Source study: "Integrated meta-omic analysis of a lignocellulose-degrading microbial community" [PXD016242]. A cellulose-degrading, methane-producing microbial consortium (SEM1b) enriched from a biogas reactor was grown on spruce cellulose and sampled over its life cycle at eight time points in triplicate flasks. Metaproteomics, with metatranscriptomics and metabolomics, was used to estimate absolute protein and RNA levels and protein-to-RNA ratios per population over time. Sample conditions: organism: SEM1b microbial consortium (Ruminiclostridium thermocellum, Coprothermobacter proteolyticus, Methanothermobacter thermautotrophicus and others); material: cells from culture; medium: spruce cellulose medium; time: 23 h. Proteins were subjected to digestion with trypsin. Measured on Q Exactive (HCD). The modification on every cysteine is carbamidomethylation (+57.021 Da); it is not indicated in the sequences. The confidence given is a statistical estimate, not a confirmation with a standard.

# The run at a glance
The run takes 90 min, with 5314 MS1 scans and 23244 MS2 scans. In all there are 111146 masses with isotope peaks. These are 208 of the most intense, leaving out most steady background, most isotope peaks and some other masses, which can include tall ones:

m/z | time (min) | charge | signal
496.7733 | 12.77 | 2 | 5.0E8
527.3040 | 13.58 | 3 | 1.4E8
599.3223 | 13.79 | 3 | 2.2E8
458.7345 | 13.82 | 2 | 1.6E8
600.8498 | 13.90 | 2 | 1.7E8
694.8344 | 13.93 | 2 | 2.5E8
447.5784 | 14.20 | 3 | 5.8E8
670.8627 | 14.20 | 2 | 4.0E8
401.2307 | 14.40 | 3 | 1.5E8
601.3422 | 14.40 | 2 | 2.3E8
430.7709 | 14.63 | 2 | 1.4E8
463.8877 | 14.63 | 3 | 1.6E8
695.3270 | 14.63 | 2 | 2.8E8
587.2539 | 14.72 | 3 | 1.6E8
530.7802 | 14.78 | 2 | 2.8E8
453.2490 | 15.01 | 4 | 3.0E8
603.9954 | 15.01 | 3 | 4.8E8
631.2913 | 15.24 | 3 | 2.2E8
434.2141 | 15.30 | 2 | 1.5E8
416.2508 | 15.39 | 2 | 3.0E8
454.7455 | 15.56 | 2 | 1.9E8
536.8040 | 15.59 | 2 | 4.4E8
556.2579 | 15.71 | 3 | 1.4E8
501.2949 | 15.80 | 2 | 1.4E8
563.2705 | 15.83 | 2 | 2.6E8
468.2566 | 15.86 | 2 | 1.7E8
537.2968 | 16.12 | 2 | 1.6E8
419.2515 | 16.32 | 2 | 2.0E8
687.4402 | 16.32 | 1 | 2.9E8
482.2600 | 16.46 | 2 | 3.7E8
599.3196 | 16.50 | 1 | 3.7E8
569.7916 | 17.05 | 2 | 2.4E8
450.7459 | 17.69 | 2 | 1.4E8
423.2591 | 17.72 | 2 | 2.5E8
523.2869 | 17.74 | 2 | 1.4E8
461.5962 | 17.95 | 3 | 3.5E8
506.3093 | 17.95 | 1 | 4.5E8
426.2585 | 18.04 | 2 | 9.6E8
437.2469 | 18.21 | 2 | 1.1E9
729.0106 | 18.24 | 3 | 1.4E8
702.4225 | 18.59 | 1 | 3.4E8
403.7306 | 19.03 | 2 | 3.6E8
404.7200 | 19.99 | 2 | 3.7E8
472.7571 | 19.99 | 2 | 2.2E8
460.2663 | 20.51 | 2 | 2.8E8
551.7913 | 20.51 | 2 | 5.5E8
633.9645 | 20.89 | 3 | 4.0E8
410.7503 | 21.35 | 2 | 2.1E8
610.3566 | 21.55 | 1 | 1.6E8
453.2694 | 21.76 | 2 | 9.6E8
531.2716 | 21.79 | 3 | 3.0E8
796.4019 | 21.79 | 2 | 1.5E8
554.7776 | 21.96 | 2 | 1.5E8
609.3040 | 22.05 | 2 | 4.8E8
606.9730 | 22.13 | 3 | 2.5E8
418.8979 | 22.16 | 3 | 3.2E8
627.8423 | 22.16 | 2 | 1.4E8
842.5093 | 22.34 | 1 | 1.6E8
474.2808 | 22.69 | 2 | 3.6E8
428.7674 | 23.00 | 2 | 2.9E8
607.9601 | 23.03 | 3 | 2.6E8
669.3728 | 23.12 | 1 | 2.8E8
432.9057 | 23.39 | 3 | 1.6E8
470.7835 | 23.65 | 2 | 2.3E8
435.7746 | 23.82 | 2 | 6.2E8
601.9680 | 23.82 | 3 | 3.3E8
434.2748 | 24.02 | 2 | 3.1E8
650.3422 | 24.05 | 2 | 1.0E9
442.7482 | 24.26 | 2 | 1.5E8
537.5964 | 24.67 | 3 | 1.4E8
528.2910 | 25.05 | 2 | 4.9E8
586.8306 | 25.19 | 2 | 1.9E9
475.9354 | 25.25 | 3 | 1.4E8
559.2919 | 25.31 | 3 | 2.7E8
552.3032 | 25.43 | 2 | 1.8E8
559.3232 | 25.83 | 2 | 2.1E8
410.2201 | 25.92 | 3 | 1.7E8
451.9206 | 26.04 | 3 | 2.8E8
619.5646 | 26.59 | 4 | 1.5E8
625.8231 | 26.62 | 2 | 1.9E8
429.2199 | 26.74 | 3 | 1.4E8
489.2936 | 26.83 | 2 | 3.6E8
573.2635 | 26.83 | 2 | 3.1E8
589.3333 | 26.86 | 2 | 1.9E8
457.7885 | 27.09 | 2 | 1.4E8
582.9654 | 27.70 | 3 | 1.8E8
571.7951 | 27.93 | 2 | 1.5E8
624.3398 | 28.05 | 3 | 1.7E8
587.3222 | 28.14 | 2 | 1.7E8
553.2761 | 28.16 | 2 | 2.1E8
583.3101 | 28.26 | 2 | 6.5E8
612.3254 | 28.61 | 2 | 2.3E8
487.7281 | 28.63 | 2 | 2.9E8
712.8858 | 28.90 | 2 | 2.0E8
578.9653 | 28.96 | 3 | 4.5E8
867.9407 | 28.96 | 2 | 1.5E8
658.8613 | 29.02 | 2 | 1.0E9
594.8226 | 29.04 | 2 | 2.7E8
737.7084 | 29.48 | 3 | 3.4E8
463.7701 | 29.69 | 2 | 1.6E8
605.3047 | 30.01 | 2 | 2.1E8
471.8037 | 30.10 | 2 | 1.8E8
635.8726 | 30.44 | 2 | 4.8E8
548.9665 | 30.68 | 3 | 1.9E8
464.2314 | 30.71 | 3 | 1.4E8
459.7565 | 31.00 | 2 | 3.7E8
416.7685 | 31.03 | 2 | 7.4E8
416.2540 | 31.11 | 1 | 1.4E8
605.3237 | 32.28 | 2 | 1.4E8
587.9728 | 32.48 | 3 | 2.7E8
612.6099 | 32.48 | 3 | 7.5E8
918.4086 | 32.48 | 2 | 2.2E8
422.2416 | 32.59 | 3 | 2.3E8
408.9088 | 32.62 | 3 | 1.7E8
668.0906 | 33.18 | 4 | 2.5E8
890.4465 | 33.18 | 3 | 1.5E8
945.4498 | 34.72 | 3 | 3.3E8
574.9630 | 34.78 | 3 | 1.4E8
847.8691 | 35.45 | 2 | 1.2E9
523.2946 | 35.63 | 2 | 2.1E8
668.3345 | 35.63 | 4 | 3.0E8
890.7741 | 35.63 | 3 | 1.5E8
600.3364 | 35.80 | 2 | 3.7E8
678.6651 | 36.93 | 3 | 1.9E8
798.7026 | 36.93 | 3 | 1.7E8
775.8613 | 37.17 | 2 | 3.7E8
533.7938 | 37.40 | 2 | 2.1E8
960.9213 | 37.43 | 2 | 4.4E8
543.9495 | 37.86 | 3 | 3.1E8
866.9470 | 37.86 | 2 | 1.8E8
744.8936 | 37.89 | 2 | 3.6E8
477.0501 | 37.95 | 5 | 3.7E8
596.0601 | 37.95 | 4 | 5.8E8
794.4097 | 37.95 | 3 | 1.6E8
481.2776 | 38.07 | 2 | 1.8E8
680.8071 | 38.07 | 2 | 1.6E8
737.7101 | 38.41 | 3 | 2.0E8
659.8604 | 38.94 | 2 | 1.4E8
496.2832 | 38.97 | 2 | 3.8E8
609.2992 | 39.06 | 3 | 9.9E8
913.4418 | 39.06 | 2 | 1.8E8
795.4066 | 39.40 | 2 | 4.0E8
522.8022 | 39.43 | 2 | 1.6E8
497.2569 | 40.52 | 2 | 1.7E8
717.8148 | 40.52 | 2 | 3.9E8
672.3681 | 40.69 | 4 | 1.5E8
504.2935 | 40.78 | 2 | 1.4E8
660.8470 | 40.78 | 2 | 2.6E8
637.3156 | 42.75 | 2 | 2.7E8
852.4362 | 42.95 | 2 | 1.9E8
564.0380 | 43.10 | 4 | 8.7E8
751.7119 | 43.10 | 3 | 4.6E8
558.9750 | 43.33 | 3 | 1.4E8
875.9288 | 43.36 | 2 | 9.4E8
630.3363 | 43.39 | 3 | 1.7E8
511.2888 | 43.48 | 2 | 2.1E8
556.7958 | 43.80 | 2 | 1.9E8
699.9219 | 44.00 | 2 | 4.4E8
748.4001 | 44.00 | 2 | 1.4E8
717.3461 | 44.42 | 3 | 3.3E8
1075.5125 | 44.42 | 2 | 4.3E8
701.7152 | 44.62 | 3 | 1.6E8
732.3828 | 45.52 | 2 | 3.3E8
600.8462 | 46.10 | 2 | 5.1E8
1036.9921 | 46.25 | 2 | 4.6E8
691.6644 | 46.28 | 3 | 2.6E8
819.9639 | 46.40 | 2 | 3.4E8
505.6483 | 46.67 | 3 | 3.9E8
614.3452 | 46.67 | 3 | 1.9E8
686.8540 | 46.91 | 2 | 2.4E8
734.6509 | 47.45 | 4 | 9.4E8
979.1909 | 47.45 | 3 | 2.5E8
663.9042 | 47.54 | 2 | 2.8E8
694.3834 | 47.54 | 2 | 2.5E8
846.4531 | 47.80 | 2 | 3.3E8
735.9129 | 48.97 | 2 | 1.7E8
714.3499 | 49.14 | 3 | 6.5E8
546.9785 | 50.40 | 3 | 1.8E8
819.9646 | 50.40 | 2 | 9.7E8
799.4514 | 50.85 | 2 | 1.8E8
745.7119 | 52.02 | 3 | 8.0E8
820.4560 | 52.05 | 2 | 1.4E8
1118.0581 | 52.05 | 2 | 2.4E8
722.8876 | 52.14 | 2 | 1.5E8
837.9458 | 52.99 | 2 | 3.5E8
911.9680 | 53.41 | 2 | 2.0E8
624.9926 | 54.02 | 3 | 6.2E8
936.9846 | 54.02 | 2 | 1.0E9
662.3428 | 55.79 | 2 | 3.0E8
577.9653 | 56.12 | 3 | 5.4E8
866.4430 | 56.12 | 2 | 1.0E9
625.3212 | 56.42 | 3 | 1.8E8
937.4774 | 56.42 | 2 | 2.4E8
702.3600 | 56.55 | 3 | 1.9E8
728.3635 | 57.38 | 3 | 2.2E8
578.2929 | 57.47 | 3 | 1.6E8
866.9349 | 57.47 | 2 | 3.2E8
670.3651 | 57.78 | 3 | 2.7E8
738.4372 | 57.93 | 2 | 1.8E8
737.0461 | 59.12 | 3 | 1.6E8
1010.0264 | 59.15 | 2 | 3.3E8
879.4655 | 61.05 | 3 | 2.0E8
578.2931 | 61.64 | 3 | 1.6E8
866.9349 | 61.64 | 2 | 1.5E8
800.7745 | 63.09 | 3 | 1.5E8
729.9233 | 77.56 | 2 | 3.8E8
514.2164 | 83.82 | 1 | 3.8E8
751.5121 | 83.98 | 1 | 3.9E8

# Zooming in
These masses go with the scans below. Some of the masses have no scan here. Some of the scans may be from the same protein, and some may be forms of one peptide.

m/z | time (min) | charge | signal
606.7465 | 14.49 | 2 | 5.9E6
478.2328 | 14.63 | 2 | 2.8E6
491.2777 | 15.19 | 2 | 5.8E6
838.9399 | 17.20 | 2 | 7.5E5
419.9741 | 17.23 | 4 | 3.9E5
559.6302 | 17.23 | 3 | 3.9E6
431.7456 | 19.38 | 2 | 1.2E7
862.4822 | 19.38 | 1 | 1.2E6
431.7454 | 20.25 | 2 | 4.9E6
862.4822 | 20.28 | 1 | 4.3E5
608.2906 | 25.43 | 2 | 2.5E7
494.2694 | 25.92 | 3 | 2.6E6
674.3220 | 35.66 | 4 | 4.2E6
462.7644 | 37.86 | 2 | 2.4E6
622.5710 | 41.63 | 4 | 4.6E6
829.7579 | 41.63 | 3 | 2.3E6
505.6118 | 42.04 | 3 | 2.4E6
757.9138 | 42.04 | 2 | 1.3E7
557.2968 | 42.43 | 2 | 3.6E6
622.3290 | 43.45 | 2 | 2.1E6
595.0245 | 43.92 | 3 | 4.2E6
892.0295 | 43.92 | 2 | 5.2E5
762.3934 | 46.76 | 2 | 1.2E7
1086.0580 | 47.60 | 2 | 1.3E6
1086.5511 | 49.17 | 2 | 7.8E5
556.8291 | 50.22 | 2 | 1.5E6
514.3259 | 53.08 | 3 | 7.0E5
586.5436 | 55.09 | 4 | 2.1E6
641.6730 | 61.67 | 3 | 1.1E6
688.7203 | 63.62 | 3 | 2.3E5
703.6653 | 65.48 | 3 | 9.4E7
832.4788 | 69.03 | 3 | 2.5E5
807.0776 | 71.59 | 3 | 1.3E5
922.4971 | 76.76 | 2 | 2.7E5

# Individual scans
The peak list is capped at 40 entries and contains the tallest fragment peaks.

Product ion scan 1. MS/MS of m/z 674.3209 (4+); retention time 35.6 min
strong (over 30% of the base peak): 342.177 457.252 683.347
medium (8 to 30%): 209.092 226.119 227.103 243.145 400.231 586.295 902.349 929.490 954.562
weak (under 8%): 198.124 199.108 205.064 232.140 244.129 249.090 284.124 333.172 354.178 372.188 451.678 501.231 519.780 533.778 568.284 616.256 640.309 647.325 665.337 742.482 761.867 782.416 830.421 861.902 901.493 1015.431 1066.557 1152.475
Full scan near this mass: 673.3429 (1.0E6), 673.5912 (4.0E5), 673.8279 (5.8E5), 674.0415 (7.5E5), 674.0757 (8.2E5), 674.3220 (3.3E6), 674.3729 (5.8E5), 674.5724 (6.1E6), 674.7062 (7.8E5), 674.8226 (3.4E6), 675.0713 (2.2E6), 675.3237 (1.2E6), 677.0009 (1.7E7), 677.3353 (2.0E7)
Peak assignments: nothing assigned
Sequence: unknown

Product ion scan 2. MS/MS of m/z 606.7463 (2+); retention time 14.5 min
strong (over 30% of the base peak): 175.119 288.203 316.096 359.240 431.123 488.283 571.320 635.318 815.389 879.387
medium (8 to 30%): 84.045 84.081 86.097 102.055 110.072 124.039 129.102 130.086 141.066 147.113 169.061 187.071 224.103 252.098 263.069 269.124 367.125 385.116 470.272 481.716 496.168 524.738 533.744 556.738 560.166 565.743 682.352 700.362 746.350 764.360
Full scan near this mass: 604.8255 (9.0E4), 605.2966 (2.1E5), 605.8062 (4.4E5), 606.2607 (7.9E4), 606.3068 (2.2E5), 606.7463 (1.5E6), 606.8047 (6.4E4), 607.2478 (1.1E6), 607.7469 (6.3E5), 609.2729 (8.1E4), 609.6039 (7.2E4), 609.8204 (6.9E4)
Peak assignments: 175.12 y1 +R, 288.20 y2 +L, 359.24 y3 +A, 488.28 y4 +E, 635.32 y5 +M[Oxidation], 764.36 y6 +E, 879.39 y7 +D, 187.07 b2 +EG, 470.27 y4-H2O, 571.32 y5-CH4SO, 700.36 y6-CH4SO, 746.35 y6-H2O, 815.39 y7-CH4SO, 169.06 b2-H2O, 316.10 b3-H2O, 431.12 b4-H2O, 560.17 b5-H2O, 102.06 a1, 263.07 int. M[Oxidation]D, 84.05 imm(E-H2O), 86.10 imm(L/I)
Sequence: EGM[Oxidation]DEM[Oxidation]EALR
Probability correct: 0.99
From: Amidohydrolase (Cthe_1777, A3DGB9, Acetivibrio thermocellus)

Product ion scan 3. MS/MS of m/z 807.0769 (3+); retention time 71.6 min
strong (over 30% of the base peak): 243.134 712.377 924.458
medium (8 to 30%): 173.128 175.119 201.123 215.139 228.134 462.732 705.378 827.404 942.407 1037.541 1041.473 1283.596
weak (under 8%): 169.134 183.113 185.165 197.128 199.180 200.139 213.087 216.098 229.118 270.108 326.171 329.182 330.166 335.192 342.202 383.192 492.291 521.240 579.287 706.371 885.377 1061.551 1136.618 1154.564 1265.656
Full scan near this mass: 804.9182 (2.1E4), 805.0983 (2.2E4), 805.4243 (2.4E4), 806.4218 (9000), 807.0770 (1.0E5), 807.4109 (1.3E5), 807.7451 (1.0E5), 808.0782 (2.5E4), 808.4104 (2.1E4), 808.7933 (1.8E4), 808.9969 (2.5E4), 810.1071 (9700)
Peak assignments: 175.12 y1 +R, 492.29 y4 +GFL, 712.38 y6 +GY, 827.40 y7 +D, 924.46 y8 +P, 462.73 y8^2, 1037.54 y9 +L, 1136.62 y10 +V, 1265.66 y11 +E, 243.13 b2 +IE, 330.17 b3 +S, 885.38 b8, 942.41 b9 +G, 1041.47 b10 +V, 1154.56 b11 +L, 1283.60 b12 +E, 215.14 a2, 169.13 int. PV-CO, 197.13 int. PV, 201.12 int. VE-CO, 213.09 int. DP, 229.12 int. VE, 270.11 int. PDG, 326.17 int. PVE, 342.20 int. VLE, 383.19 int. PVEG
Sequence: IESDDPVEGVLEVLPDGYGFLR
Probability correct: 0.99
From: Transcription termination factor Rho (rho, A3DHE7, Acetivibrio thermocellus)

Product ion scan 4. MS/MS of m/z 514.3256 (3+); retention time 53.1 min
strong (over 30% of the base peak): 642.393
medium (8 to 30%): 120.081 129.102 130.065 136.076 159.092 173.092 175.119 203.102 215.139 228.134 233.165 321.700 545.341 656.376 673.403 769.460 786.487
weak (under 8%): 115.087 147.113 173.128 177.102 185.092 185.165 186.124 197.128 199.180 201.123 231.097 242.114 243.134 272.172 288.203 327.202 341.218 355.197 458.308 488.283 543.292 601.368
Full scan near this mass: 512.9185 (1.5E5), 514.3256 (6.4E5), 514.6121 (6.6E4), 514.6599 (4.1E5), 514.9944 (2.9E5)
Peak assignments: 175.12 y1 +R, 288.20 y2 +L, 458.31 y4 +GI, 545.34 y5 +S, 642.39 y6 +P, 321.70 y6^2, 186.12 b2 +GK, 673.40 b6, 786.49 b7 +L, 656.38 b6-NH3, 769.46 b7-NH3, 185.09 int. PS, 228.13 int. LN, 242.11 int. PSG, 341.22 int. ILN, 355.20 int. LPSG, 488.28 int. FILN, 120.08 imm(F)
Sequence: GKFILNLLPSGILR
Probability correct: 0.99
From: Adenylosuccinate synthetase (purA, L7VQU9, Thermoclostridium stercorarium)

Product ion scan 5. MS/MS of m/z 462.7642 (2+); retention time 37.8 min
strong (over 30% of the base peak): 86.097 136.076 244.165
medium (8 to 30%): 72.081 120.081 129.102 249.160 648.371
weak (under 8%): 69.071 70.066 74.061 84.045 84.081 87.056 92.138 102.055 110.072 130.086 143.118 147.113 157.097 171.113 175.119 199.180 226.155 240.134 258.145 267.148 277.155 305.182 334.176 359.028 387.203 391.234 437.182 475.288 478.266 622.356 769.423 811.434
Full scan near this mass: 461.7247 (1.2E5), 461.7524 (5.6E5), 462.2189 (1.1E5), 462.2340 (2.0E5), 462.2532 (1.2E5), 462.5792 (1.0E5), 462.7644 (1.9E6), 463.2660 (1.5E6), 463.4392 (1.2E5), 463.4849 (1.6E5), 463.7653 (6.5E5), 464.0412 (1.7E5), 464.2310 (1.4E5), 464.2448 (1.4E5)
Peak assignments: 147.11 y1 +K, 244.17 y2 +P, 391.23 y3 +F, 478.27 y4 +S, 648.37 y6 +GI, 811.43 y7 +Y, 277.16 b2 +IY, 334.18 b3 +G, 129.10 y1-H2O, 130.09 y1-NH3, 226.16 y2-H2O, 249.16 a2, 143.12 int. GI-CO, 171.11 int. GI, 240.13 int. GIS-H2O, 258.15 int. GIS, 70.07 imm(P), 84.08 imm(K-NH3), 86.10 imm(L/I), 120.08 imm(F), 136.08 imm(Y)
Sequence: IYGISFPK
Probability correct: 0.99
From: Threonine--tRNA ligase (thrS, F4LW80, Tepidanaerobacter acetatoxydans)

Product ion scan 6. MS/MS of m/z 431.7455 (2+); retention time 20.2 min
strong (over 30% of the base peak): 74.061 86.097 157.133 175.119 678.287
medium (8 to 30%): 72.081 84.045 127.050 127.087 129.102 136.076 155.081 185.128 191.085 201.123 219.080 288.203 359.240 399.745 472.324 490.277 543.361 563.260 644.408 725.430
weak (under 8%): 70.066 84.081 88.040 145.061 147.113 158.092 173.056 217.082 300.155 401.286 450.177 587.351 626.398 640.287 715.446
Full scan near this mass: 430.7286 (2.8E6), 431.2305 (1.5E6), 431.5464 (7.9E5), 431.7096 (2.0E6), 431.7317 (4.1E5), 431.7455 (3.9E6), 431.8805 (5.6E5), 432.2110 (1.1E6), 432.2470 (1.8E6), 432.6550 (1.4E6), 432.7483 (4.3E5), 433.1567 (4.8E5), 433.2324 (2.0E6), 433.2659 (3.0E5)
Peak assignments: 175.12 y1 +R, 288.20 y2 +L, 401.29 y3 +I, 472.32 y4 +A, 543.36 y5 +A, 644.41 y6 +T, 715.45 y7 +A, 219.08 b2 +M[Oxidation]A, 158.09 y1-NH3, 626.40 y6-H2O, 155.08 b2-CH4SO, 191.09 a2, 399.75 prec-CH4SO^2, 157.13 int. AI-CO, 185.13 int. AI, 74.06 imm(T), 86.10 imm(L/I)
Sequence: M[Oxidation]ATAAILR
Probability correct: 0.95
From: Amidohydrolase (Cthe_1777, A3DGB9, Acetivibrio thermocellus)

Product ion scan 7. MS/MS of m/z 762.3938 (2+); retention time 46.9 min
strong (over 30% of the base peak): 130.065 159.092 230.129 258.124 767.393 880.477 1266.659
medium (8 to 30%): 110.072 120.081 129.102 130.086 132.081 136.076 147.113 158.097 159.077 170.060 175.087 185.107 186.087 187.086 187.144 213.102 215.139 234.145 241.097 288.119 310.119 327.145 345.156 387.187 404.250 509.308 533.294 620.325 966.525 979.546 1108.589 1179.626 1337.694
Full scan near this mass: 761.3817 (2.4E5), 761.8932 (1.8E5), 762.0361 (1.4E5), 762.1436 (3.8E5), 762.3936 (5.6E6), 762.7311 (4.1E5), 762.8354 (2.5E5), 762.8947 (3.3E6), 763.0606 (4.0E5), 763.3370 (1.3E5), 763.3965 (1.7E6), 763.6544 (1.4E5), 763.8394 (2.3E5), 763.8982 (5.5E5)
Peak assignments: nothing assigned
Sequence: no peptide assigned

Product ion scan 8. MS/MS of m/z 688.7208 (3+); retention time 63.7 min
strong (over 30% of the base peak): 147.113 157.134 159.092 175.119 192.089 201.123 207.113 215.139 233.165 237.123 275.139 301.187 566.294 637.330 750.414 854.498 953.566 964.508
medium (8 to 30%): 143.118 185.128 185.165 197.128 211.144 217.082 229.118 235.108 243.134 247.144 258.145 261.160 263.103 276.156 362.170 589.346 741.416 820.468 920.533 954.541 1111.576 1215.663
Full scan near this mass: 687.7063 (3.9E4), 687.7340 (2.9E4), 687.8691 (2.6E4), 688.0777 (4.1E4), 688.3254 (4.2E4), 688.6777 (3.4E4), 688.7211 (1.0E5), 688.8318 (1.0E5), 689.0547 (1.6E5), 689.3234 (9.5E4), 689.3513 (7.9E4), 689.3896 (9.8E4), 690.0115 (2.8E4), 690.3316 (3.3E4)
Peak assignments: 175.12 y1 +R, 566.29 y4 +YVE, 637.33 y5 +A, 750.41 y6 +L, 964.51 y8 +DV, 1111.58 y9 +F, 217.08 b2 +SE, 741.42 b7, 854.50 b8 +I, 953.57 b9 +V, 1215.66 b11 +FD, 275.14 y4-NH3^2, 157.13 int. LA-CO, 185.13 int. LA, 197.13 int. PV, 201.12 int. SL, 207.11 int. AY-CO, 229.12 int. VE, 235.11 int. AY, 247.14 int. VF, 263.10 int. FD, 362.17 int. VFD
Sequence: SESLKPVIVFDVLAYVER
Probability correct: 0.99
From: Peptidase M56 BlaR1 (Cthe_1810, A3DGF2, Acetivibrio thermocellus)

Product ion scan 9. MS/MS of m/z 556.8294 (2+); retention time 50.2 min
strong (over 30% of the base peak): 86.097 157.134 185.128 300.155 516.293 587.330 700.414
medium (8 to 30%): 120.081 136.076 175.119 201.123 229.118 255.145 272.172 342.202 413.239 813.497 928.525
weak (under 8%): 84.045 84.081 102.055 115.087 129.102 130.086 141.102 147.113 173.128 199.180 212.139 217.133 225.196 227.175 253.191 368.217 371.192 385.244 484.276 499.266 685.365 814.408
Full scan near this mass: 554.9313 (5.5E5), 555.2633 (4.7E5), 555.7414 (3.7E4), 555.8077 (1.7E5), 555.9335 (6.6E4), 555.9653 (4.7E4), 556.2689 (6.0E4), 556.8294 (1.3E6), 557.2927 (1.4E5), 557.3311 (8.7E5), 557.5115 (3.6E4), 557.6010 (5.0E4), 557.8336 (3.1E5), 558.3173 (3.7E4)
Peak assignments: 175.12 y1 +R, 272.17 y2 +P, 516.29 y4 +PF, 587.33 y5 +A, 700.41 y6 +L, 813.50 y7 +L, 928.53 y8 +D, 185.13 b2 +AL, 300.16 b3 +D, 413.24 b4 +L, 255.15 y2-NH3, 499.27 y4-NH3, 157.13 a2, 385.24 a4, 199.18 int. LL-CO, 201.12 int. LD-CO, 227.18 int. LL, 229.12 int. LD, 342.20 int. LDL, 86.10 imm(L/I), 120.08 imm(F)
Sequence: ALDLLAPFPR
Probability correct: 0.99
From: ATP synthase subunit beta (atpD, B5Y831, Coprothermobacter proteolyticus)

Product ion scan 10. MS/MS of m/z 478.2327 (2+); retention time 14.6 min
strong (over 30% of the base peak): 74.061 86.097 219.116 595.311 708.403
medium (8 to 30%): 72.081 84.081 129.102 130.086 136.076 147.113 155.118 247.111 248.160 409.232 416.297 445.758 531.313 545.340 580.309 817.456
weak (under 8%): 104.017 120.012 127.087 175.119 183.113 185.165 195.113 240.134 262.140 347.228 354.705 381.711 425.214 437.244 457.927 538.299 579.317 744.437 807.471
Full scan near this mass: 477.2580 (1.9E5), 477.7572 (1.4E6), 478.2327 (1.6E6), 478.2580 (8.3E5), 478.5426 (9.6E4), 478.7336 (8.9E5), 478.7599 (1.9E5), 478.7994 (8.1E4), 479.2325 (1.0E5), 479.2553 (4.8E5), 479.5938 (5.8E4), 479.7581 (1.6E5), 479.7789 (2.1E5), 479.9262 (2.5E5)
Peak assignments: nothing assigned
Sequence: no reliable match

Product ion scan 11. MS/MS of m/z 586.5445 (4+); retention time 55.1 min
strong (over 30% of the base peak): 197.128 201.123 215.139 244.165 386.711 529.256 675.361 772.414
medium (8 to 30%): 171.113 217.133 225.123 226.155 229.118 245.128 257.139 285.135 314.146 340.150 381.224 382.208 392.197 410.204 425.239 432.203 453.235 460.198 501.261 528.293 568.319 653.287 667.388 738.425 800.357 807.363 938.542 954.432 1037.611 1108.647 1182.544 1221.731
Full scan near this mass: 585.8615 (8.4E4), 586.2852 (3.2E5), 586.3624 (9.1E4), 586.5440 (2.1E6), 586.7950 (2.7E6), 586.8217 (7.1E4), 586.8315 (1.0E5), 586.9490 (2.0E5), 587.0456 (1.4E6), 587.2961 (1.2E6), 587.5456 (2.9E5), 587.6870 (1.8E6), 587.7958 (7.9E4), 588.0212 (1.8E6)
Peak assignments: 244.17 y2 +PK, 381.22 y3 +H, 528.29 y4 +F, 675.36 y5 +F, 772.41 y6 +P, 386.71 y6^2, 226.16 y2-H2O, 225.12 b2-H2O, 340.15 b3-H2O, 453.24 b4-H2O, 215.14 a2, 201.12 int. SI, 217.13 int. FP-CO, 229.12 int. LD, 245.13 int. FP, 257.14 int. FH-CO, 285.14 int. FH, 392.20 int. FPF, 432.20 int. FFH, 529.26 int. PFFH
Sequence: ELDLFSIHEEGPGFPFFHPK
Probability correct: 0.90
From: Threonine--tRNA ligase (thrS, F4LW80, Tepidanaerobacter acetatoxydans)

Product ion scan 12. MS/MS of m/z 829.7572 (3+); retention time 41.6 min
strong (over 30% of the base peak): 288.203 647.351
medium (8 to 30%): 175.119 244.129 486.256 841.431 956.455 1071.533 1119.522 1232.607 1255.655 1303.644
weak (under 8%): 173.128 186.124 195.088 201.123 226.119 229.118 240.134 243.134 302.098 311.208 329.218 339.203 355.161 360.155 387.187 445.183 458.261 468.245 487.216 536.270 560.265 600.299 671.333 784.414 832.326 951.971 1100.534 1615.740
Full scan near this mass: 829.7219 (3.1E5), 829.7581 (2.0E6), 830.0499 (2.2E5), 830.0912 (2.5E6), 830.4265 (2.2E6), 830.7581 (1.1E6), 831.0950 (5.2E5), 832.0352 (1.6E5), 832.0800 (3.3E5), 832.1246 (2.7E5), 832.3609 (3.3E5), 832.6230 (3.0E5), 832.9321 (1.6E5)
Peak assignments: 175.12 y1 +R, 288.20 y2 +I, 647.35 y5 +PFD, 784.41 y6 +H, 841.43 y7 +G, 956.46 y8 +D, 1119.52 y9 +Y, 560.27 y9^2, 1232.61 y10 +I, 1303.64 y11 +A, 951.97 y17^2, 244.13 b3 +VGS, 486.26 b5 +IE, 1071.53 b11, 536.27 b11^2, 1255.66 b13 +IA, 1100.53 b21^2, 226.12 b3-H2O, 339.20 b4-H2O, 468.25 b5-H2O, 458.26 a5, 173.13 int. SI-CO, 186.12 int. GK, 195.09 int. GH, 201.12 int. SI, 229.12 int. EV, 243.13 int. IE, 302.10 int. DAD, 360.16 int. PFD, 387.19 int. GSIE
Sequence: VGSIEVGKDADIAIYDGHPFDIR
Probability correct: 0.99
From: Amidohydrolase (Cthe_1777, A3DGB9, Acetivibrio thermocellus)

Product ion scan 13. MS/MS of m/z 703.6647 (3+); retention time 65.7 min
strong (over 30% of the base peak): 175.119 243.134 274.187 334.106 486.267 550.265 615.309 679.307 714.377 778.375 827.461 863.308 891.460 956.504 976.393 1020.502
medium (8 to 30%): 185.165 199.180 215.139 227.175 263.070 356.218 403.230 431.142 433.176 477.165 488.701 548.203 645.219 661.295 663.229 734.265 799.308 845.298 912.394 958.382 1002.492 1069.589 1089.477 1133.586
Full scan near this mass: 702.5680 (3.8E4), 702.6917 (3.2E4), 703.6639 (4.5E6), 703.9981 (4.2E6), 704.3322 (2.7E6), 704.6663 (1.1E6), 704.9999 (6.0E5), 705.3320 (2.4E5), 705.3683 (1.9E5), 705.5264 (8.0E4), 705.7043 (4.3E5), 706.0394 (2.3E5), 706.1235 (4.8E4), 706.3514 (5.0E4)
Peak assignments: 175.12 y1 +R, 274.19 y2 +V, 403.23 y3 +E, 550.27 y4 +M[Oxidation], 679.31 y5 +E, 778.38 y6 +V, 891.46 y7 +L, 1020.50 y8 +E, 1089.48 b10, 486.27 y4-CH4SO, 615.31 y5-CH4SO, 661.30 y5-H2O, 714.38 y6-CH4SO, 827.46 y7-CH4SO, 956.50 y8-CH4SO, 1002.49 y8-H2O, 431.14 int. DDAE
Sequence: TDMVDDAELVELVEM[Oxidation]EVR
Probability correct: 0.25
Lower-ranked matches: TDMVDDAEVLELVEM[Oxidation]EVR (confidence 0.15); another sequence or form (confidence 0.60)

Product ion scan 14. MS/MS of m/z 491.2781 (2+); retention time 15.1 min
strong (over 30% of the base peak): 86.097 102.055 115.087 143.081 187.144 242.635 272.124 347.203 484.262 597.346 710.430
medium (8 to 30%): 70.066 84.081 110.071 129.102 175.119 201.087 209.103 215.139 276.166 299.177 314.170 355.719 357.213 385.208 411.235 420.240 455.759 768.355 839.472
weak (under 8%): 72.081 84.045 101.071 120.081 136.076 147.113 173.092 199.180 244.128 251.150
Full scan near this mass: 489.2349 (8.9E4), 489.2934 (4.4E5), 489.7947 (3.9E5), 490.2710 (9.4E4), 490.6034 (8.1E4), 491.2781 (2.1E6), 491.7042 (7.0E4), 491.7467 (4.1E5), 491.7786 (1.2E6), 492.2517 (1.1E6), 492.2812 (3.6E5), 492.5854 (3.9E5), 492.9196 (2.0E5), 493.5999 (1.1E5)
Peak assignments: 175.12 y1 +R, 276.17 y2 +T, 347.20 y3 +A, 484.26 y4 +H, 242.64 y4^2, 597.35 y5 +I, 299.18 y5^2, 710.43 y6 +I, 355.72 y6^2, 839.47 y7 +E, 420.24 y7^2, 455.76 y8^2 +A, 143.08 b2 +AA, 272.12 b3 +E, 385.21 b4 +I, 411.24 y7-H2O^2, 115.09 a2, 244.13 a3, 357.21 a4, 173.09 int. AT, 201.09 int. AE, 209.10 int. HA, 251.15 int. IH, 314.17 int. AEI, 84.05 imm(E-H2O), 86.10 imm(L/I), 102.06 imm(E), 110.07 imm(H)
Sequence: AAEIIHATR
Probability correct: 0.75
Lower-ranked matches: another sequence or form (confidence 0.25)

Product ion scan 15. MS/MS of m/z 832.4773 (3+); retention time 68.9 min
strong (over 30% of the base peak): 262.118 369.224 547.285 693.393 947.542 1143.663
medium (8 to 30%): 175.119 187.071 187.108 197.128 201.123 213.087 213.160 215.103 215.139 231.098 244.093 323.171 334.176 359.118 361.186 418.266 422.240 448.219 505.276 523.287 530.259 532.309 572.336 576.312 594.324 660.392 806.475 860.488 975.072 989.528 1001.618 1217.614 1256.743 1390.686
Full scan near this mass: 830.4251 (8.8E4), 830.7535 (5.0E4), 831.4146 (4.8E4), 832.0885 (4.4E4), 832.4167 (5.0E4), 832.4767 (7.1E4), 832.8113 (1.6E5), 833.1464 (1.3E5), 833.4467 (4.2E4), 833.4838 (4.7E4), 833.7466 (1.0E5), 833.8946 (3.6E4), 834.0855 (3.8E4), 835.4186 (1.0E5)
Peak assignments: 418.27 y4, 660.39 y6 +LE, 947.54 y9 +STV, 1143.66 y11 +PV, 572.34 y11^2, 1256.74 y12 +L, 975.07 y19^2, 187.11 b2 +SV, 334.18 b3 +F, 448.22 b4 +N, 547.29 b5 +V, 201.12 y4-NH3^2, 422.24 y8-NH3^2, 530.26 b5-NH3, 197.13 int. VP, 213.09 int. ET-H2O, 213.16 int. VL, 231.10 int. ET, 262.12 int. FN, 323.17 int. PPQ, 361.19 int. VFN, 523.29 int. PPQVT, 594.32 int. PPQVTA
Sequence: SVFNVPPQVTAVLPVSTVLETGIK
Probability correct: 0.90
From: ATP synthase subunit beta (atpD, B5Y831, Coprothermobacter proteolyticus)

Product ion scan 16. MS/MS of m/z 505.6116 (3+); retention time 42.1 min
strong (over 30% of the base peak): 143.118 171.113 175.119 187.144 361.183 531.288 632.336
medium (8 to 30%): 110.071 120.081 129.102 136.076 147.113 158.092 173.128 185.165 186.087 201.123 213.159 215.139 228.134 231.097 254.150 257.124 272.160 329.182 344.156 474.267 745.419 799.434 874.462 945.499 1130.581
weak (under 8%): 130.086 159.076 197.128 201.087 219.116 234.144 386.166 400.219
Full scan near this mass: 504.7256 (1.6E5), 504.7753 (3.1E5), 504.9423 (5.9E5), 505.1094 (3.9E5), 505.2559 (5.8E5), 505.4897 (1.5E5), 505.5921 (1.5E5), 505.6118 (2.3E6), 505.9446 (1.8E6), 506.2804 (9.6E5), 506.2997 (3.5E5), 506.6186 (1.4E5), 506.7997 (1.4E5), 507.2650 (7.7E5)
Peak assignments: 175.12 y1 +R, 361.18 y3 +AD, 474.27 y4 +I, 531.29 y5 +G, 632.34 y6 +T, 745.42 y7 +L, 874.46 y8 +E, 945.50 y9 +A, 1130.58 y11 +NA, 171.11 b2 +AV, 272.16 b3 +T, 158.09 y1-NH3, 344.16 y3-NH3, 254.15 b3-H2O, 143.12 a2, 159.08 int. TG, 173.13 int. VT-CO, 186.09 int. NA, 187.14 int. TI-CO, 197.13 int. TI-H2O, 201.09 int. AE, 201.12 int. VT, 215.14 int. TI, 228.13 int. IN, 257.12 int. NAA, 329.18 int. TIN, 386.17 int. NAAE, 400.22 int. TINA
Sequence: AVTINAAELTGIADR
Probability correct: 0.99
From: Amidohydrolase (Cthe_1777, A3DGB9, Acetivibrio thermocellus)

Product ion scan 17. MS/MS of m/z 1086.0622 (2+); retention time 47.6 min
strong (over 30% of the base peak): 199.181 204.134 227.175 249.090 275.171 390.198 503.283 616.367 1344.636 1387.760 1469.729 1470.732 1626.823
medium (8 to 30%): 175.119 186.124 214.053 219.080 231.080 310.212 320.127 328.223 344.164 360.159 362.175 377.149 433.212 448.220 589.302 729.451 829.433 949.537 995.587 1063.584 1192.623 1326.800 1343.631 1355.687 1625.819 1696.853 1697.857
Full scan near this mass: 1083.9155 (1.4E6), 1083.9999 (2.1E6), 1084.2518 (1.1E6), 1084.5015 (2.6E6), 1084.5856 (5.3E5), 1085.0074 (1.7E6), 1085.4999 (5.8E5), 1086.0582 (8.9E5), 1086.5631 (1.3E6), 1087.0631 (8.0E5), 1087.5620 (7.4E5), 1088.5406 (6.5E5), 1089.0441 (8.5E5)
Peak assignments: 204.13 y2 +GK, 275.17 y3 +A, 390.20 y4 +D, 503.28 y5 +I, 616.37 y6 +L, 729.45 y7 +I, 949.54 y9 +GY, 1063.58 y10 +N, 1192.62 y11 +E, 1355.69 y12 +Y, 1469.73 y13 +N, 1625.82 y15 +GV, 1696.85 y16 +A, 227.18 b2 +IL, 328.22 b3 +T, 186.12 y2-H2O, 310.21 b3-H2O, 199.18 a2, 219.08 int. M[Oxidation]A, 231.08 int. TM[Oxidation]-H2O, 249.09 int. TM[Oxidation], 320.13 int. TM[Oxidation]A, 344.16 int. LTM[Oxidation]-H2O, 362.18 int. LTM[Oxidation], 377.15 int. TM[Oxidation]AG, 433.21 int. LTM[Oxidation]A, 448.22 int. NGYI, 1470.73 y13 13C, 1626.82 y15 13C, 1697.86 y16 13C
Sequence: ILTM[Oxidation]AGVNYENGYILIDAGK
Probability correct: 0.99
From: Amidohydrolase (Cthe_1777, A3DGB9, Acetivibrio thermocellus)

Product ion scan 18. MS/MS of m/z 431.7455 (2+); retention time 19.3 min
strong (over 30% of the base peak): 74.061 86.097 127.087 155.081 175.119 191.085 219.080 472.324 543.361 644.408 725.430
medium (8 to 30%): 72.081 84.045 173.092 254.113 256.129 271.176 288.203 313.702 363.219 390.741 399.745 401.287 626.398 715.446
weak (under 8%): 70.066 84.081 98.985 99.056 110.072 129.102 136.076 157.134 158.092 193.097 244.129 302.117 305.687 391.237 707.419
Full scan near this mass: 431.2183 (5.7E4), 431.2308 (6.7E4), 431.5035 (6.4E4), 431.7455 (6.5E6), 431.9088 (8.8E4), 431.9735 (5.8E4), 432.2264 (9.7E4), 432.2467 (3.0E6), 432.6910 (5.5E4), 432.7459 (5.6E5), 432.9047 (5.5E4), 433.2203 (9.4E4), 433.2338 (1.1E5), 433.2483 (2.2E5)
The same precursor as scan 6. Shared peaks include scan 6's b2, y1, y2, y3, y4, y5, y6 and y7.
Peak assignments: 175.12 y1 +R, 288.20 y2 +L, 401.29 y3 +I, 472.32 y4 +A, 543.36 y5 +A, 644.41 y6 +T, 715.45 y7 +A, 219.08 b2 +M[Oxidation]A, 158.09 y1-NH3, 271.18 y2-NH3, 626.40 y6-H2O, 313.70 y6-H2O^2, 155.08 b2-CH4SO, 256.13 b3-CH4SO, 302.12 b3-H2O, 191.09 a2, 399.75 prec-CH4SO^2, 173.09 int. AT, 244.13 int. ATA, 74.06 imm(T), 86.10 imm(L/I)
Sequence: M[Oxidation]ATAAILR
Probability correct: 0.95
From: Amidohydrolase (Cthe_1777, A3DGB9, Acetivibrio thermocellus)

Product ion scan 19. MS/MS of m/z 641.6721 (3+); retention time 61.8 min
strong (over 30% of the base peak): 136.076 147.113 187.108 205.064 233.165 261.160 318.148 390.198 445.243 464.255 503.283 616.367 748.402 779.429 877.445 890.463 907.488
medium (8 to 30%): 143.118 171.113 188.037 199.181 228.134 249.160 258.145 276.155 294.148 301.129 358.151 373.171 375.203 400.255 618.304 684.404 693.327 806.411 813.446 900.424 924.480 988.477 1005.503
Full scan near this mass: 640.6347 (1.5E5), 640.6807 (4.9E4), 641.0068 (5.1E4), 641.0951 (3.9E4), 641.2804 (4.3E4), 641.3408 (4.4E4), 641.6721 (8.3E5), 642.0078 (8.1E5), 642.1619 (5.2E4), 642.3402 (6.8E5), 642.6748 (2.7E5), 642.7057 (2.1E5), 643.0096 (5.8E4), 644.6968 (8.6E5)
Peak assignments: 147.11 y1 +K, 276.16 y2 +E, 390.20 y3 +N, 503.28 y4 +I, 616.37 y5 +I, 779.43 y6 +Y, 907.49 y7 +Q, 261.16 b2 +LF, 375.20 b3 +N, 618.30 b5 +WG, 258.15 y2-H2O, 373.17 y3-NH3, 890.46 y7-NH3, 445.24 y7-H2O^2, 900.42 b8-NH3, 233.17 a2, 143.12 int. GI-CO, 171.11 int. GI, 228.13 int. VQ, 301.13 int. NW, 358.15 int. NWG, 136.08 imm(Y)
Sequence: LFNWGIEGVQYIINEK
Probability correct: 0.99
From: Extracellular solute-binding protein, family 1 (Cst_c02430, L7VKI9, Thermoclostridium stercorarium)

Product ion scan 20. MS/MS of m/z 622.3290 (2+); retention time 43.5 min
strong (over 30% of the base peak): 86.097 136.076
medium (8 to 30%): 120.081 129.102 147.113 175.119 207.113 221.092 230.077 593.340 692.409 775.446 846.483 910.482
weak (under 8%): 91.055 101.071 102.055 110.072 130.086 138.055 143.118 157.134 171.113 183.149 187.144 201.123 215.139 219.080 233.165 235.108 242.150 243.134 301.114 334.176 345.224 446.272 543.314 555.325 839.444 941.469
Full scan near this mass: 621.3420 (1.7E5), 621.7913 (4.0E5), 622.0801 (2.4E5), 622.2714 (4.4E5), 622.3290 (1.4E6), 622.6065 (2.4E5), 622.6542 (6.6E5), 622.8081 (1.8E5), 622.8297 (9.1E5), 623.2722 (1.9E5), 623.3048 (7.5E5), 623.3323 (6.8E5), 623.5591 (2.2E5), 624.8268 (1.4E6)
Peak assignments: 345.22 y3 +GVR[Methyl], 446.27 y4 +T, 593.34 y5 +F, 692.41 y6 +V, 839.44 y7 +M[Oxidation], 910.48 y8 +A, 221.09 b2 +YG, 334.18 b3 +I, 775.45 y7-CH4SO, 846.48 y8-CH4SO, 143.12 int. GI-CO, 171.11 int. GI, 219.08 int. AM[Oxidation], 242.15 int. GIA, 86.10 imm(L/I), 120.08 imm(F), 136.08 imm(Y)
Sequence: YGIAM[Oxidation]VFTGVR[Methyl]
Probability correct: 0.40
Lower-ranked matches: another sequence or form (confidence 0.60)
From: Bifunctional purine biosynthesis protein PurH (purH, L7VU32, Thermoclostridium stercorarium), if the peptide is right

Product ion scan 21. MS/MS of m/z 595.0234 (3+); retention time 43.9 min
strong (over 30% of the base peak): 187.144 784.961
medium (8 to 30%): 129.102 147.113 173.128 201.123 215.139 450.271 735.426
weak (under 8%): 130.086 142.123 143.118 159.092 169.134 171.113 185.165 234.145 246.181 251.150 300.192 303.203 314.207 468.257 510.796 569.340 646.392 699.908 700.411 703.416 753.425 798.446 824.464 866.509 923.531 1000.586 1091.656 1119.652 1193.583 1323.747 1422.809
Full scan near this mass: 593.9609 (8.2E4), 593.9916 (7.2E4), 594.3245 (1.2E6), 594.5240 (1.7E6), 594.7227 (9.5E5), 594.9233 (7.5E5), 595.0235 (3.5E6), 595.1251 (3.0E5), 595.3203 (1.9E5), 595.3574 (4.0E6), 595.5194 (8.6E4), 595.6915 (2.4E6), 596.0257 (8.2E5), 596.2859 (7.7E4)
Peak assignments: 147.11 y1 +K, 246.18 y2 +V, 303.20 y3 +G, 450.27 y4 +F, 646.39 y6 +PV, 703.42 y7 +G, 1000.59 y10 +PSL, 699.91 y13^2 +LRE, 569.34 b11^2, 129.10 y1-H2O, 130.09 y1-NH3, 1119.65 b11-H2O, 700.41 y13^2 13C
Sequence: AIVTLREPSLGPVFGVK
Probability correct: 0.98
From: Formate--tetrahydrofolate ligase (fhs, B5Y9A5, Coprothermobacter proteolyticus)

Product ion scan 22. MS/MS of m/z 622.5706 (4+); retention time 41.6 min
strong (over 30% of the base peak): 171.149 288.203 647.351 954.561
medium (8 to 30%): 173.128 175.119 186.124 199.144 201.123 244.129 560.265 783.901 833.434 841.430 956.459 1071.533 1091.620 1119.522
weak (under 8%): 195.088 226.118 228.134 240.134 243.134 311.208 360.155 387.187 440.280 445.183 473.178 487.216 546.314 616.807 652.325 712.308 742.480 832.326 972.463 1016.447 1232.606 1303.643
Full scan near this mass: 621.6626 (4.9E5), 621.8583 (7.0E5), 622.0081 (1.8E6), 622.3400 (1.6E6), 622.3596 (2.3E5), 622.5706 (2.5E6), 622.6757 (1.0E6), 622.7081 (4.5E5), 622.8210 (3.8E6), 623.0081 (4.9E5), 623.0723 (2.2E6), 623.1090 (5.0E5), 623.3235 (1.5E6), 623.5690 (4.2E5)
The same neutral mass as scan 12, at another charge and at about the same time. Shared peaks include that scan's y2, y5, y7, y8, y9, y9^2, y10 and y11.
Peak assignments: 175.12 y1 +R, 288.20 y2 +I, 647.35 y5 +PFD, 841.43 y7 +GH, 956.46 y8 +D, 1119.52 y9 +Y, 560.27 y9^2, 1232.61 y10 +I, 616.81 y10^2, 1303.64 y11 +A, 652.33 y11^2, 244.13 b3 +VGS, 1071.53 b11, 226.12 b3-H2O, 173.13 int. SI-CO, 186.12 int. GK, 195.09 int. GH, 201.12 int. SI, 243.13 int. IE, 360.16 int. PFD, 387.19 int. GSIE, 473.18 int. YDGH
Sequence: VGSIEVGKDADIAIYDGHPFDIR
Probability correct: 0.90
From: Amidohydrolase (Cthe_1777, A3DGB9, Acetivibrio thermocellus)

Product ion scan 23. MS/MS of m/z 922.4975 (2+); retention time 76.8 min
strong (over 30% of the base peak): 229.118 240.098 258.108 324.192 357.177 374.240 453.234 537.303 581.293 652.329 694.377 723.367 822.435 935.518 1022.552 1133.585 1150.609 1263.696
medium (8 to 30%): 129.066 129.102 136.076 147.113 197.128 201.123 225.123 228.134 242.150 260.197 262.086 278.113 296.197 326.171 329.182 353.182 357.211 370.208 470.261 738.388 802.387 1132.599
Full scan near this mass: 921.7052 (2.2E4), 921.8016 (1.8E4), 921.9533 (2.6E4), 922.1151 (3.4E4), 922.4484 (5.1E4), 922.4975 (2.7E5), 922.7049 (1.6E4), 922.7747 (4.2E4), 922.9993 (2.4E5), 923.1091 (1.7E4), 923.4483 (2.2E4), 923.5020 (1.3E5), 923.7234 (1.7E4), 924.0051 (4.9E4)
Peak assignments: 147.11 y1 +K, 260.20 y2 +L, 374.24 y3 +N, 537.30 y4 +Y, 652.33 y5 +D, 723.37 y6 +A, 935.52 y8 +LV, 1150.61 y10 +QS, 1263.70 y11 +L, 225.12 b2 +[Gln->pyro-Glu]-QI, 324.19 b3 +V, 453.23 b4 +E, 581.29 b5 +Q, 694.38 b6 +L, 822.44 b7 +Q, 1022.55 b9 +SL, 129.10 y1-H2O, 357.21 y3-NH3, 1132.60 y10-H2O, 1133.59 y10-NH3, 197.13 a2, 296.20 a3, 201.12 int. SL, 228.13 int. NL, 229.12 int. VE, 240.10 int. EQ-H2O, 242.15 int. QL, 258.11 int. EQ, 278.11 int. YN, 329.18 int. LQS, 357.18 int. VEQ, 370.21 int. QLQ, 470.26 int. IVEQ, 136.08 imm(Y)
Sequence: [Gln->pyro-Glu]-QIVEQLQSLVADYNLK
Probability correct: 0.99
From: (2Fe-2S) ferredoxin domain-containing protein (Cthe_0425, A3DCI4, Acetivibrio thermocellus)

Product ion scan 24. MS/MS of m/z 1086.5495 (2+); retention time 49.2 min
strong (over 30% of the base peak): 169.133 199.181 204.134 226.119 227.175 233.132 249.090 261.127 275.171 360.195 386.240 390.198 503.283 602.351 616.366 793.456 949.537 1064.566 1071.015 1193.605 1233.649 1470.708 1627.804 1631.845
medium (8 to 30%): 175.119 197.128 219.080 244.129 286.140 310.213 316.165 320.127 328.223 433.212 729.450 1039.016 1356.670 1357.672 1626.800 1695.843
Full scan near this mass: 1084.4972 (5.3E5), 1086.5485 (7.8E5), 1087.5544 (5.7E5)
Compared with scan 17, this peptide measures about 0.97 Da heavier. Shared peaks include scan 17's b3, y2, y3, y4, y5, y6, y7 and y9. Moved by the same mass: scan 17's y10 to 1064.57, y11 to 1193.61, y12 to 1356.67, y13 to 1470.71, y15 to 1626.80.
Peak assignments: 204.13 y2 +GK, 275.17 y3 +A, 390.20 y4 +D, 503.28 y5 +I, 616.37 y6 +L, 729.45 y7 +I, 949.54 y9 +GY, 1064.57 y10 +N[Deamidated], 1193.61 y11 +E, 1356.67 y12 +Y, 1470.71 y13 +N, 1626.80 y15 +GV, 227.18 b2 +IL, 328.22 b3 +T, 310.21 b3-H2O, 199.18 a2, 219.08 int. M[Oxidation]A, 249.09 int. TM[Oxidation], 320.13 int. TM[Oxidation]A, 433.21 int. LTM[Oxidation]A, 1357.67 y12 13C, 1627.80 y15 13C
Sequence: ILTM[Oxidation]AGVNYEN[Deamidated]GYILIDAGK
Probability correct: 0.99
From: Amidohydrolase (Cthe_1777, A3DGB9, Acetivibrio thermocellus)

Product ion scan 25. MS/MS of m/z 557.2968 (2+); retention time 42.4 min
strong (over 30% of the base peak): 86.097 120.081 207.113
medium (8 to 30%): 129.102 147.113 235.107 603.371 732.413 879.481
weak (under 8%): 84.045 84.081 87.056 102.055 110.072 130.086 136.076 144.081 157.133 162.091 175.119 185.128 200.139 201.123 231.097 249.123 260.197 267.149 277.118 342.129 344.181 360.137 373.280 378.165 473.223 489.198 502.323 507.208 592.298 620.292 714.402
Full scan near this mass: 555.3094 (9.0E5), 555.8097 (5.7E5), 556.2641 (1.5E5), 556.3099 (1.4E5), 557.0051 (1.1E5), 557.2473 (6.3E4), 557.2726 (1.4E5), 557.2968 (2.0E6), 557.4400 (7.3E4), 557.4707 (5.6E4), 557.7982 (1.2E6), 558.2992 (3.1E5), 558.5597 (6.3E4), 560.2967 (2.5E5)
Peak assignments: 147.11 y1 +K, 260.20 y2 +L, 373.28 y3 +I, 502.32 y4 +E, 603.37 y5 +T, 732.41 y6 +E, 879.48 y7 +F, 235.11 b2 +SF, 129.10 y1-H2O, 130.09 y1-NH3, 714.40 y6-H2O, 207.11 a2, 231.10 int. ET, 249.12 int. FE-CO, 277.12 int. FE, 342.13 int. ETE-H2O, 344.18 int. TEI, 360.14 int. ETE, 378.17 int. FET, 473.22 int. ETEI, 507.21 int. FETE, 84.05 imm(E-H2O), 84.08 imm(K-NH3), 86.10 imm(L/I), 102.06 imm(E), 120.08 imm(F)
Sequence: SFFETEILK
Probability correct: 0.99
From: (2Fe-2S) ferredoxin domain-containing protein (Cthe_0425, A3DCI4, Acetivibrio thermocellus)

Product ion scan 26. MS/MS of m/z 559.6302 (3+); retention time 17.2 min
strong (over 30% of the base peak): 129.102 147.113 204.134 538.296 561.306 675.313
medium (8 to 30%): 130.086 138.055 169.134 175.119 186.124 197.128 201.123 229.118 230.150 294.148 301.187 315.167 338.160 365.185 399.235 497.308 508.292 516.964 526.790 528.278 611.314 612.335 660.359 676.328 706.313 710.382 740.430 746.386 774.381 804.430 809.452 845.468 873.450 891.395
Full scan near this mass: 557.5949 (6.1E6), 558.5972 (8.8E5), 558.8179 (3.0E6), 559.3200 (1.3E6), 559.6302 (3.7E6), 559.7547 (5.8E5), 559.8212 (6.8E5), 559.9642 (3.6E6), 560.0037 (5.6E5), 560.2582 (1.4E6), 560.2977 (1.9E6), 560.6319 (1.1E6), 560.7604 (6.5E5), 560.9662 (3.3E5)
Peak assignments: 147.11 y1 +K, 294.15 y2 +M[Oxidation], 365.19 y3 +A, 561.31 y5 +PV, 676.33 y6 +D, 804.43 y7 +K, 399.24 b3 +RIE, 528.28 b4 +E, 675.31 b5 +M[Oxidation], 338.16 b5^2, 774.38 b6 +V, 873.45 b7 +V, 129.10 y1-H2O, 130.09 y1-NH3, 230.15 y2-CH4SO, 301.19 y3-CH4SO, 497.31 y5-CH4SO, 612.34 y6-CH4SO, 740.43 y7-CH4SO, 611.31 b5-CH4SO, 710.38 b6-CH4SO, 809.45 b7-CH4SO, 746.39 a6, 538.30 prec-CH4SO^3
Sequence: RIEEM[Oxidation]VVKDPVAM[Oxidation]K
Probability correct: 0.99
From: Amidohydrolase (Cthe_1777, A3DGB9, Acetivibrio thermocellus)

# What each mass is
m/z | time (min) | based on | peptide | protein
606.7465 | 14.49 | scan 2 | EGM[Oxidation]DEM[Oxidation]EALR | Amidohydrolase (A3DGB9)
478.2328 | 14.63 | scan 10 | unlabelled | -
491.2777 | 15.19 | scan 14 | AAEIIHATR (uncertain) | -
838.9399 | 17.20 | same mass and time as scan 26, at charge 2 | RIEEM[Oxidation]VVKDPVAM[Oxidation]K | Amidohydrolase (A3DGB9)
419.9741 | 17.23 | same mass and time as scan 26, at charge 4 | RIEEM[Oxidation]VVKDPVAM[Oxidation]K | Amidohydrolase (A3DGB9)
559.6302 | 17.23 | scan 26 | RIEEM[Oxidation]VVKDPVAM[Oxidation]K | Amidohydrolase (A3DGB9)
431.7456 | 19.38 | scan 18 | M[Oxidation]ATAAILR | Amidohydrolase (A3DGB9)
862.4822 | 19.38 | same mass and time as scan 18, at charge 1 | M[Oxidation]ATAAILR | Amidohydrolase (A3DGB9)
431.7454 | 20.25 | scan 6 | M[Oxidation]ATAAILR | Amidohydrolase (A3DGB9)
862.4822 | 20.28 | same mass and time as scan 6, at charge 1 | M[Oxidation]ATAAILR | Amidohydrolase (A3DGB9)
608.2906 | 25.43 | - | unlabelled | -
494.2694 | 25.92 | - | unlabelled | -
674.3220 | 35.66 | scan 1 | unlabelled | -
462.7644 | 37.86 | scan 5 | IYGISFPK | thrS
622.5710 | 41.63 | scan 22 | VGSIEVGKDADIAIYDGHPFDIR | Amidohydrolase (A3DGB9)
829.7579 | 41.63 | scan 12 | VGSIEVGKDADIAIYDGHPFDIR | Amidohydrolase (A3DGB9)
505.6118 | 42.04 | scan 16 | AVTINAAELTGIADR | Amidohydrolase (A3DGB9)
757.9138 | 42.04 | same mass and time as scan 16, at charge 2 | AVTINAAELTGIADR | Amidohydrolase (A3DGB9)
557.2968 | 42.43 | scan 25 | SFFETEILK | (2Fe-2S) ferredoxin domain-containing protein (A3DCI4)
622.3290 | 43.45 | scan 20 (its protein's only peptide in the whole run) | YGIAM[Oxidation]VFTGVR[Methyl] (only a guess) | purH, if the peptide is right (rests on one peptide)
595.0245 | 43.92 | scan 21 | AIVTLREPSLGPVFGVK | fhs
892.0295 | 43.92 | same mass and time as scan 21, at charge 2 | AIVTLREPSLGPVFGVK | fhs
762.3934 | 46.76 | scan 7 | unlabelled | -
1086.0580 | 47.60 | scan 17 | ILTM[Oxidation]AGVNYENGYILIDAGK | Amidohydrolase (A3DGB9)
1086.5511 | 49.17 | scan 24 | ILTM[Oxidation]AGVNYEN[Deamidated]GYILIDAGK | Amidohydrolase (A3DGB9)
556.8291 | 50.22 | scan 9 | ALDLLAPFPR | atpD
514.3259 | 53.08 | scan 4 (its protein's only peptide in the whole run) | GKFILNLLPSGILR | purA (rests on one peptide)
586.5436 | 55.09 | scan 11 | ELDLFSIHEEGPGFPFFHPK | thrS
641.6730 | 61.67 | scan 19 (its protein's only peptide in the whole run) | LFNWGIEGVQYIINEK | Extracellular solute-binding protein, family 1 (L7VKI9) (rests on one peptide)
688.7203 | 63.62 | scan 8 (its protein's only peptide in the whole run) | SESLKPVIVFDVLAYVER | Peptidase M56 BlaR1 (A3DGF2) (rests on one peptide)
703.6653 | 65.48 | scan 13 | TDMVDDAELVELVEM[Oxidation]EVR (only a guess) | -
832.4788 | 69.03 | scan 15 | SVFNVPPQVTAVLPVSTVLETGIK | atpD
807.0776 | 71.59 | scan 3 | IESDDPVEGVLEVLPDGYGFLR | rho
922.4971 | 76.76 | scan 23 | [Gln->pyro-Glu]-QIVEQLQSLVADYNLK | (2Fe-2S) ferredoxin domain-containing protein (A3DCI4)

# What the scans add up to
- Scans 2, 6, 12, 16, 17, 18, 22, 24 and 26: 6 peptides of Amidohydrolase (Cthe_1777, A3DGB9, Acetivibrio thermocellus). These scans cover residues 9-28, 142-155, 177-184 and 331-378 of its 400 residues.
- Scans 5 and 11: 2 peptides of Threonine--tRNA ligase (thrS, F4LW80, Tepidanaerobacter acetatoxydans). These scans cover residues 219-226 and 251-270 of its 636 residues.
- Scans 9 and 15: 2 peptides of ATP synthase subunit beta (atpD, B5Y831, Coprothermobacter proteolyticus). These scans cover residues 102-135 of its 451 residues.
- Scans 23 and 25: 2 peptides of (2Fe-2S) ferredoxin domain-containing protein (Cthe_0425, A3DCI4, Acetivibrio thermocellus). These scans cover residues 18-33 and 69-77 of its 81 residues.